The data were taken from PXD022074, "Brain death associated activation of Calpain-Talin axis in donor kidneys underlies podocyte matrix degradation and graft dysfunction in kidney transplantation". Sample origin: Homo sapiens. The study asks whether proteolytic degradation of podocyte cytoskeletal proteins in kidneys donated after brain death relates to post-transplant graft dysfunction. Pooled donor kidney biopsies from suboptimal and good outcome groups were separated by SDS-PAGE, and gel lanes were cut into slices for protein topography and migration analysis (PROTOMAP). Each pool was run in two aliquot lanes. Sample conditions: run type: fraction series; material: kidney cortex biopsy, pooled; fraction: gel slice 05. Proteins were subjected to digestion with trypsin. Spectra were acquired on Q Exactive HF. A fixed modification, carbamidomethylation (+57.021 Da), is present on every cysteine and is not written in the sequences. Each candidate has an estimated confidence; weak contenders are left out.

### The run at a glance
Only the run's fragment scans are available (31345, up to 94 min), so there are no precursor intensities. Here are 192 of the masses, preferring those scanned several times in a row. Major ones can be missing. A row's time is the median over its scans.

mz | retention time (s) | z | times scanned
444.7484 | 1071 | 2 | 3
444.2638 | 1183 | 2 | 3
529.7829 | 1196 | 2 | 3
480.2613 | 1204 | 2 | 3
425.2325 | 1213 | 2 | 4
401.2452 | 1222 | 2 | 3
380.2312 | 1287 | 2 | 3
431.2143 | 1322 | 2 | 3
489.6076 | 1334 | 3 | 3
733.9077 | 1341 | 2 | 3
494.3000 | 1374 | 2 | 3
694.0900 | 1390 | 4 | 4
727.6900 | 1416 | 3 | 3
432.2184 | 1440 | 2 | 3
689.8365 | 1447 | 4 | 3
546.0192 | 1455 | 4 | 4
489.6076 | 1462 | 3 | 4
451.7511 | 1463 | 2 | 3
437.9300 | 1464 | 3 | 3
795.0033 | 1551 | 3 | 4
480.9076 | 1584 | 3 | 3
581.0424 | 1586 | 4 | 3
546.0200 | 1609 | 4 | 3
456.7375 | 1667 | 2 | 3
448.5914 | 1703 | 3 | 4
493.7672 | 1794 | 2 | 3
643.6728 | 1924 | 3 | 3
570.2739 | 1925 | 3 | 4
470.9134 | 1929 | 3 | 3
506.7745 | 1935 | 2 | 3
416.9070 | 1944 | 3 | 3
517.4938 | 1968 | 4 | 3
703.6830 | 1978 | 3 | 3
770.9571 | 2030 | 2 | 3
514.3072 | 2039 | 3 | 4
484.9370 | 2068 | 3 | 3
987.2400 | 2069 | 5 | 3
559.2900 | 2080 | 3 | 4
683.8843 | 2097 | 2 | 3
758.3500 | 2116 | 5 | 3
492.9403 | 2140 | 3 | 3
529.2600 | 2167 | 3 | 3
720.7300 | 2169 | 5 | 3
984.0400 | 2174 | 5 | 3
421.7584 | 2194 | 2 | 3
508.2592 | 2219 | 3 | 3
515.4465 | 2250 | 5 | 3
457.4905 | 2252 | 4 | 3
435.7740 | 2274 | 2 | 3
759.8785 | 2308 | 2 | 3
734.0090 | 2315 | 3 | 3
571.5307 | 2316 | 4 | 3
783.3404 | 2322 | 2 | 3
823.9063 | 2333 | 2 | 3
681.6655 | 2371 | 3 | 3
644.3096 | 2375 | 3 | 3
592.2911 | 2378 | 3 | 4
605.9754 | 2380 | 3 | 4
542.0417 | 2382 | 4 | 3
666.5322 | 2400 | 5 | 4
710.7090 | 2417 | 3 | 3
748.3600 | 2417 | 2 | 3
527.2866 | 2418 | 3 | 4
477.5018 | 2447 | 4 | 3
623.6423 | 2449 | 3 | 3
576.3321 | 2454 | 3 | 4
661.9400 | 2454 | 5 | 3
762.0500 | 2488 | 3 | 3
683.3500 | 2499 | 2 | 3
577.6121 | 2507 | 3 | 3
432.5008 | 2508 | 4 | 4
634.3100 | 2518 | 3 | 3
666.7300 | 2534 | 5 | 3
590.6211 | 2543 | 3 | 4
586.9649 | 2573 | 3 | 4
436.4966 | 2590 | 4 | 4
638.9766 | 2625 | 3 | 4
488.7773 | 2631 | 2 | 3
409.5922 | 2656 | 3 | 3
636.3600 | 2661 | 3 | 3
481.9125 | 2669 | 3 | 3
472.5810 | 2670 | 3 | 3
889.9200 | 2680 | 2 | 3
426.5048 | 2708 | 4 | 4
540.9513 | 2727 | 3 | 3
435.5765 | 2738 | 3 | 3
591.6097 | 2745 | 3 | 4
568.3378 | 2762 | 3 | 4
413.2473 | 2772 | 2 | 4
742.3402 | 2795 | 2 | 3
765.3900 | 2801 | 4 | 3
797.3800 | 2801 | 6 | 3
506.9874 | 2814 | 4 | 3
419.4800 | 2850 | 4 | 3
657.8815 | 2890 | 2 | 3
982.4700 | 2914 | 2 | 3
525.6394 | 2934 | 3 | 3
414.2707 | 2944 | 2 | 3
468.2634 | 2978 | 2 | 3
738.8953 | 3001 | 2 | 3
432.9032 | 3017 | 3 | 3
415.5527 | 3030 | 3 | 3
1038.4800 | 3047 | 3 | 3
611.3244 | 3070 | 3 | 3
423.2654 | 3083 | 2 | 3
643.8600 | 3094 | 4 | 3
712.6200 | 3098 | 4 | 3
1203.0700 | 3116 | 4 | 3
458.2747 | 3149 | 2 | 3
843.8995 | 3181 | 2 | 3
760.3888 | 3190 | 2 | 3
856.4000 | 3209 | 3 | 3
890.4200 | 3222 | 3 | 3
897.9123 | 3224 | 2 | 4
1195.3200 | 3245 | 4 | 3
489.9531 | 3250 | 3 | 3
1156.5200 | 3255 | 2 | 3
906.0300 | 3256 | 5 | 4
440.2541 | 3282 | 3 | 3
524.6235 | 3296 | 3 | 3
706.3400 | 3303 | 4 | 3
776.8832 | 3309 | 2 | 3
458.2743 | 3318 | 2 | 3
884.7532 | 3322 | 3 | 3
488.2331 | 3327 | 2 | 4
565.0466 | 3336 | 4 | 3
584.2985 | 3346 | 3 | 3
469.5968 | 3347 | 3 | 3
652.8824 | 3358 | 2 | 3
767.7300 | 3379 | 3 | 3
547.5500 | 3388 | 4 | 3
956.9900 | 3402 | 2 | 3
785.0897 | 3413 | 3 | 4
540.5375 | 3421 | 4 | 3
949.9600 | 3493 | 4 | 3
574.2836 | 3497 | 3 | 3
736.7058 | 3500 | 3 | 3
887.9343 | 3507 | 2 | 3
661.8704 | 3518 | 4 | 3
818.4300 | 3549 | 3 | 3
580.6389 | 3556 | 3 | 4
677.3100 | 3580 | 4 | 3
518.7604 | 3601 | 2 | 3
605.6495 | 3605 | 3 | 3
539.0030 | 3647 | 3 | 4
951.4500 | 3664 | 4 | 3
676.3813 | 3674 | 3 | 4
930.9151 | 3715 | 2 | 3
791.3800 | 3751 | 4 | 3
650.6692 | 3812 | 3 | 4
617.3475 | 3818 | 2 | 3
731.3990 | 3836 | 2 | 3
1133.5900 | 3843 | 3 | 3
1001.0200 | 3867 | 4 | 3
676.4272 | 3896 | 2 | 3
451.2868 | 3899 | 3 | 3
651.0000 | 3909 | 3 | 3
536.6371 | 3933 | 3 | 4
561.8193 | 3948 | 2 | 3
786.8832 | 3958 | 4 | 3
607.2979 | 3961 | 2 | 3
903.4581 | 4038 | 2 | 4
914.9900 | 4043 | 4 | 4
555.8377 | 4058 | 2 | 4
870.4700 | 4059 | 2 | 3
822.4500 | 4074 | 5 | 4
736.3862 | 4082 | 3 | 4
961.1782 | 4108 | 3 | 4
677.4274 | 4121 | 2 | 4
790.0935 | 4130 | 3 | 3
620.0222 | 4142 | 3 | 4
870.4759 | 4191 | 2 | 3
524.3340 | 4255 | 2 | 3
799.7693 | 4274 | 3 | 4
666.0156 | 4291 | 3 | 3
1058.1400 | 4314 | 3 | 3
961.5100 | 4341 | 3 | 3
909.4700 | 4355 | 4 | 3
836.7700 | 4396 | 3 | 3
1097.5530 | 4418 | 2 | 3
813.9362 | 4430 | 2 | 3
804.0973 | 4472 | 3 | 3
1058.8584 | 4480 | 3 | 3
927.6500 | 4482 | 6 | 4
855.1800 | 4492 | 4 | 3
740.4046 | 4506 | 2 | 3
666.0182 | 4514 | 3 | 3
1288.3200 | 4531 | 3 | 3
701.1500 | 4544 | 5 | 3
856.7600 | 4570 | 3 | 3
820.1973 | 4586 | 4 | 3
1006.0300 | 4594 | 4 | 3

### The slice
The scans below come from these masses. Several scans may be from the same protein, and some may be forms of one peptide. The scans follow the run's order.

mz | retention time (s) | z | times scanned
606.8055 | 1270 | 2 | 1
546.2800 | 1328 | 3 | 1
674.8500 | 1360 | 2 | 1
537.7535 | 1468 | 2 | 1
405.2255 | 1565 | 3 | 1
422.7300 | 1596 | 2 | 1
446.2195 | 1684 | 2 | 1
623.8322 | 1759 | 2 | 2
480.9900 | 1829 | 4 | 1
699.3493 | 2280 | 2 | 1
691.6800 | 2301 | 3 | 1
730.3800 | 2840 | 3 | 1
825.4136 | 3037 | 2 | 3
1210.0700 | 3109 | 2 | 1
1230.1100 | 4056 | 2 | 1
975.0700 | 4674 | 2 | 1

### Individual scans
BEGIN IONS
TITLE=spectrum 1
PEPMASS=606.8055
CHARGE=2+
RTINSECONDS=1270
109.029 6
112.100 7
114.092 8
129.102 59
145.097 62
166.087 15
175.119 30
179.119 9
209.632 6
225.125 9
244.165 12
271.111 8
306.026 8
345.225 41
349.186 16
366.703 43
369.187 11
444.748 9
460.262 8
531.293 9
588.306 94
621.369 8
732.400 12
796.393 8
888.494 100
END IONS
Call: unknown

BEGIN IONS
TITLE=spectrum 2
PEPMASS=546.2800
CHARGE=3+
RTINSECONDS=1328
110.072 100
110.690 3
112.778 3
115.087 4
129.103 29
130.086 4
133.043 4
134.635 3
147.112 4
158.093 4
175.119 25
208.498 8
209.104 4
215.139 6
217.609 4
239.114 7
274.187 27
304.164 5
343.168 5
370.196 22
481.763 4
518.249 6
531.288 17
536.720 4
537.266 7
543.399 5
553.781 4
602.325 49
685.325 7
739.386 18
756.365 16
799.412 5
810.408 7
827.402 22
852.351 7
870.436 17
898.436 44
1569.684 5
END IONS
Call: AQREEAAAAHAQEVR, very likely, 90%
Protein: Rootletin (CROCC, Q5TZA2)
Explained peaks: 110.072 = imm. H, 158.093 = y1-NH3, 175.119 = y1, 209.104 = int AH, 274.187 = y2, 343.168 = b6²⁺, 370.196 = y6²⁺, 518.249 = b10²⁺, 531.288 = y4, 602.325 = y5, 685.325 = b6, 739.386 = y6, 756.365 = b7, 827.402 = b8, 898.436 = b9

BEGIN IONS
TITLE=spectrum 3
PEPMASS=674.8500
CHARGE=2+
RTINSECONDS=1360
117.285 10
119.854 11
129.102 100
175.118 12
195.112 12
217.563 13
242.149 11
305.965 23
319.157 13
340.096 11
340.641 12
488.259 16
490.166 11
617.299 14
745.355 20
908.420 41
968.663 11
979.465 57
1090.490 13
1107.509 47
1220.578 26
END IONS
Call: KLQAYQEGQQR, near certain, 99%
Protein: Rootletin (CROCC, Q5TZA2)
Explained peaks: 175.118 = y1, 242.149 = int LQ, 488.259 = y4, 617.299 = y5, 745.355 = y6, 908.420 = y7, 979.465 = y8, 1090.490 = y9-NH3, 1107.509 = y9, 1220.578 = y10

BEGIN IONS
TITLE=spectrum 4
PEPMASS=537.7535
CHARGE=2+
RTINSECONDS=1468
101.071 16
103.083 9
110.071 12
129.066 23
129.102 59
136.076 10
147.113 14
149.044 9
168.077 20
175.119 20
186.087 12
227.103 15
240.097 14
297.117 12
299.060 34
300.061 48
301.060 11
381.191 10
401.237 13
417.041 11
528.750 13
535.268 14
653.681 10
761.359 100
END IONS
Call: QGQPESCLR, near certain, 99%
Protein: Solute carrier family 22 member 6 (SLC22A6, Q4U2R8)
Explained peaks: 101.071 = a1, 168.077 = b2-H2O, 175.119 = y1, 186.087 = b2, 227.103 = int PE, 297.117 = b3-NH3, 528.750 = parent-H2O²⁺, 535.268 = y4, 761.359 = y6

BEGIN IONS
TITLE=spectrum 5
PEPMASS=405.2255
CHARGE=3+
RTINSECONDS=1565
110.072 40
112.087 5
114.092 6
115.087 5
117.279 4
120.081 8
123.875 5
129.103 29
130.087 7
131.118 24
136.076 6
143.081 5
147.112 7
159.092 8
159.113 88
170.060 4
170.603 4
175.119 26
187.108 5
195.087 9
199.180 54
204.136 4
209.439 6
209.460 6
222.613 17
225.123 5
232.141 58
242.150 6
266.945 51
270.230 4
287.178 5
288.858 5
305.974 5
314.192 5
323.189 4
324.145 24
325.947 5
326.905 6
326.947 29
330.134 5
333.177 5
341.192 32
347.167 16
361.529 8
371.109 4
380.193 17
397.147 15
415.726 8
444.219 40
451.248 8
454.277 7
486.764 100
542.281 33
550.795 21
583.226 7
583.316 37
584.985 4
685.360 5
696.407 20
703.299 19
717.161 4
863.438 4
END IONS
Call: LQAAQEELRR, very likely, 95%
Protein: Rootletin (CROCC, Q5TZA2) (or a close relative)
Explained peaks: 112.087 = imm. R-NH3, 175.119 = y1, 225.123 = b2-NH3, 242.150 = b2, 287.178 = y4²⁺, 314.192 = y2-NH3, 415.726 = y6²⁺, 451.248 = y7²⁺, 486.764 = y8²⁺, 542.281 = y9-NH3²⁺, 550.795 = y9²⁺, 685.360 = y5-NH3

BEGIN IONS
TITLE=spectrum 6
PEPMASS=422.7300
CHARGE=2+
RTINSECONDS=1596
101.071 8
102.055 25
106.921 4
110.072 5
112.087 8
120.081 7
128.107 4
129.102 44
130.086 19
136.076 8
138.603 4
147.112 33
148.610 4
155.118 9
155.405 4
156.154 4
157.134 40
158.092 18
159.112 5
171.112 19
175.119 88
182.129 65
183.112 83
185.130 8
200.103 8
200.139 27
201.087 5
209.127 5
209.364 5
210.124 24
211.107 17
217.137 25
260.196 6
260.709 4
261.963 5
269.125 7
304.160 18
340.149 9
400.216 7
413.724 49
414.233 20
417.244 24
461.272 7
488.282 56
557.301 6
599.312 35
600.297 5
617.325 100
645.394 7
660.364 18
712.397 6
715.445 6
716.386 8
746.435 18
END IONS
Call: QVEALER, near certain, 99%
Protein: Rootletin (CROCC, Q5TZA2)
Explained peaks: 101.071 = a1, 102.055 = imm. E, 112.087 = imm. R-NH3, 158.092 = y1-NH3, 175.119 = y1, 200.139 = a2, 201.087 = int EA, 210.124 = b2-H2O, 211.107 = b2-NH3, 304.160 = y2, 340.149 = b3-NH3, 400.216 = y3-NH3, 413.724 = parent-H2O²⁺, 417.244 = y3, 488.282 = y4, 599.312 = y5-H2O, 600.297 = y5-NH3, 617.325 = y5, 716.386 = y6

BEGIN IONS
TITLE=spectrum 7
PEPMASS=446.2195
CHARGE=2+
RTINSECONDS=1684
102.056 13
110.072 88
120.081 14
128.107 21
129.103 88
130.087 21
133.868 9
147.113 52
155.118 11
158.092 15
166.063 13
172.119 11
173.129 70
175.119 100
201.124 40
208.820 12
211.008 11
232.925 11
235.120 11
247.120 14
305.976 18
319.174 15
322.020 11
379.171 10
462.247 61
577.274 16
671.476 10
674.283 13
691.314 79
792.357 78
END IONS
Call: VTNDWTR, near certain, 99%
Protein: Rootletin (CROCC, Q5TZA2)
Explained peaks: 158.092 = y1-NH3, 173.129 = a2, 175.119 = y1, 201.124 = b2, 462.247 = y3, 577.274 = y4, 674.283 = y5-NH3, 691.314 = y5, 792.357 = y6

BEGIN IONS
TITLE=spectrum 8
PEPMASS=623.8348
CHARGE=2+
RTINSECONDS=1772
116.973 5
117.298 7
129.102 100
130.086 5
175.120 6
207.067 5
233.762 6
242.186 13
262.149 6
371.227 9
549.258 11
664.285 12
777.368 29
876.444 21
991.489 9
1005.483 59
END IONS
Call: LKEVLDASESR, near certain, 99%
Protein: Rootletin (CROCC, Q5TZA2)
Explained peaks: 175.120 = y1, 242.186 = b2, 262.149 = y2, 371.227 = b3, 549.258 = y5, 664.285 = y6, 777.368 = y7, 876.444 = y8, 1005.483 = y9

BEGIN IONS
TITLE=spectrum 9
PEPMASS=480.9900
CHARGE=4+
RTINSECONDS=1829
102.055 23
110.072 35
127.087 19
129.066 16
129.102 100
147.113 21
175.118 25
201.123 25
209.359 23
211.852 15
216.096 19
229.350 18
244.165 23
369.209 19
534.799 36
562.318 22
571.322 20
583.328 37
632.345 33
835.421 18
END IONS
Call: no reliable match

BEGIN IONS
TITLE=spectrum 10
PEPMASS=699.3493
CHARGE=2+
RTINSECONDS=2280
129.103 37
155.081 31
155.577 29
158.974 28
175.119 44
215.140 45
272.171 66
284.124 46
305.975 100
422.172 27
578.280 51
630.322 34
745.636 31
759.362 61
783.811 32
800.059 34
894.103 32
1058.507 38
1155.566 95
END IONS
Call: LEPGELETQEPR, near certain, 99%
Protein: Rootletin (CROCC, Q5TZA2)
Explained peaks: 155.081 = int PG, 175.119 = y1, 215.140 = a2, 272.171 = y2, 284.124 = int EPG, 578.280 = y10²⁺, 630.322 = y5, 759.362 = y6, 1058.507 = y9, 1155.566 = y10

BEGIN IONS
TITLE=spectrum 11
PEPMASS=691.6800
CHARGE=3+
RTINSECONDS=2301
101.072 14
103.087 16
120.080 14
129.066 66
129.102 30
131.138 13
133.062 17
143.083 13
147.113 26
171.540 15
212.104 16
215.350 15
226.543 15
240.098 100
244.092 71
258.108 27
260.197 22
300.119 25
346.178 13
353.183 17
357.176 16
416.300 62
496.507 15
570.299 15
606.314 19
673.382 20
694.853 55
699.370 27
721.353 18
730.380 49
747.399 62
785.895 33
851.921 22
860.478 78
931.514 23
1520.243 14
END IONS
Call: EQLDQAGSANQALSEDIRK, near certain, 99%
Protein: Rootletin (CROCC, Q5TZA2)
Explained peaks: 101.072 = imm. Q, 129.066 = int AG, 129.102 = y1-H2O, 147.113 = y1, 240.098 = b2-H2O, 244.092 = int DQ, 258.108 = b2, 353.183 = b3-H2O, 357.176 = int QLD, 416.300 = y3, 694.853 = y13²⁺, 730.380 = y14²⁺, 747.399 = y6, 785.895 = y15-NH3²⁺, 851.921 = y16²⁺, 860.478 = y7, 931.514 = y8

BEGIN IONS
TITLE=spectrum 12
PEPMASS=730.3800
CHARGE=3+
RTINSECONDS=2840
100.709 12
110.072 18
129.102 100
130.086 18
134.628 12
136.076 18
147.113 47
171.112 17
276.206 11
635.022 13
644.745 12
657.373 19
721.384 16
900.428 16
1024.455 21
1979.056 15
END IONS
Call: unassigned

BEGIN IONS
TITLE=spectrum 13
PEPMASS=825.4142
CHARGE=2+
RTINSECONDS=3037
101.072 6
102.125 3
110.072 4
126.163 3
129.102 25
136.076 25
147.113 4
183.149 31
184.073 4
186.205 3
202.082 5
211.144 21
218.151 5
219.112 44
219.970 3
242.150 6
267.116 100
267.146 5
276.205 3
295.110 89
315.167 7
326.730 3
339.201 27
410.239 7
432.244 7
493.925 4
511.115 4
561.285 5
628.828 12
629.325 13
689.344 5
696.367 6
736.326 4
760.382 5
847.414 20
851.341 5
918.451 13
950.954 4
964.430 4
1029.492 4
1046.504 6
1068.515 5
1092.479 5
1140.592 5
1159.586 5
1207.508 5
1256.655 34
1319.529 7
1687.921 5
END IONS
Call: YMVPLQASAQEKN[Deamidated]GL, very likely, 95%
Protein: Solute carrier family 22 member 6 (SLC22A6, Q4U2R8)
Explained peaks: 101.072 = imm. Q, 136.076 = imm. Y, 183.149 = int PL-CO, 211.144 = int PL, 242.150 = int LQ, 267.116 = a2, 295.110 = b2, 339.201 = int PLQ, 410.239 = int PLQA, 432.244 = y4, 561.285 = y5, 628.828 = y12²⁺, 629.325 = y12²⁺ iso1, 689.344 = y6, 760.382 = y7, 847.414 = y8, 918.451 = y9, 1029.492 = y10-NH3, 1046.504 = y10, 1159.586 = y11, 1256.655 = y12

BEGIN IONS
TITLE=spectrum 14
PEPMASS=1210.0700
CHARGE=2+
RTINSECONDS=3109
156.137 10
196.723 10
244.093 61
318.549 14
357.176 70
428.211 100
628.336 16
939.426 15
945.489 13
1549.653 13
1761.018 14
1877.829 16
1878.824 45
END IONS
Call: DQIAIPEDTPENTETASVCTKV via the M+1 peak, toss-up, 55%
Protein: Solute carrier family 23 member 1 (SLC23A1, Q9UHI7), if the peptide is right
Explained peaks: 244.093 = b2, 357.176 = b3, 428.211 = b4, 939.426 = y17²⁺, 1877.829 = y17, 1878.824 = y17 iso1

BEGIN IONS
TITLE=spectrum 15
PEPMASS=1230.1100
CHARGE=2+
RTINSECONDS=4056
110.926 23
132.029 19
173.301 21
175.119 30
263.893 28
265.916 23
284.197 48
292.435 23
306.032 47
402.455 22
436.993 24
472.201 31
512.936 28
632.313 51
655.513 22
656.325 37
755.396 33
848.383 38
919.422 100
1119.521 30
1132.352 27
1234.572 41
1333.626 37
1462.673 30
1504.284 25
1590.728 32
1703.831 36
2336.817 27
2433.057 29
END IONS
Call: unassigned

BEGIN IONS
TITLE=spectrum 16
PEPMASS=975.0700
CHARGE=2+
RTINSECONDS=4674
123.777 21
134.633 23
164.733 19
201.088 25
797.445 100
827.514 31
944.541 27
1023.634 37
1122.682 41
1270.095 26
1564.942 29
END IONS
Call: LLGSLDEVVLLSPVPELR, toss-up, 60%
Protein: Anaphase-promoting complex subunit 1 (ANAPC1, Q9H1A4), if the peptide is right
Explained peaks: 797.445 = y7, 1023.634 = y9, 1122.682 = y10

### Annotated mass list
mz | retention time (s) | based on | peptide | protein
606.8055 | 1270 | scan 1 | unassigned | -
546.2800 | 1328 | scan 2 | AQREEAAAAHAQEVR | CROCC
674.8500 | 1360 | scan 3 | KLQAYQEGQQR | CROCC
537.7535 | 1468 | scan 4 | QGQPESCLR | SLC22A6
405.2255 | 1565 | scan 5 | LQAAQEELRR | CROCC (or a close relative)
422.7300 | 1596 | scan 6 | QVEALER | CROCC
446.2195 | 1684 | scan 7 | VTNDWTR | CROCC
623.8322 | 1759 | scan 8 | LKEVLDASESR | CROCC
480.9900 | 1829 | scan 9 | unassigned | -
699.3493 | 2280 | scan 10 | LEPGELETQEPR | CROCC
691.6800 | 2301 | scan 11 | EQLDQAGSANQALSEDIRK | CROCC
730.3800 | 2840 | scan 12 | unassigned | -
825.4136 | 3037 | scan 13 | YMVPLQASAQEKN[Deamidated]GL | SLC22A6
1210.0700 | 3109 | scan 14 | DQIAIPEDTPENTETASVCTKV via the M+1 peak (uncertain) | SLC23A1, if the peptide is right
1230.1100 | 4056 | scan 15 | unassigned | -
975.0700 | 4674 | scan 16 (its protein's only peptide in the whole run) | LLGSLDEVVLLSPVPELR (uncertain) | ANAPC1, if the peptide is right (rests on one peptide)

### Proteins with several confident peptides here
- Scans 2, 3, 5, 6, 7, 8, 10 and 11: 8 peptides of Rootletin (CROCC, Q5TZA2). These scans cover residues 124-135, 158-168, 241-266, 629-638, 860-866, 1122-1136 and 1640-1650 of its 2017 residues. 1 of the peptides could also come from a close relative.
- Scans 4 and 13: 2 peptides of Solute carrier family 22 member 6 (SLC22A6, Q4U2R8). These scans cover residues 72-80 and 549-563 of its 563 residues.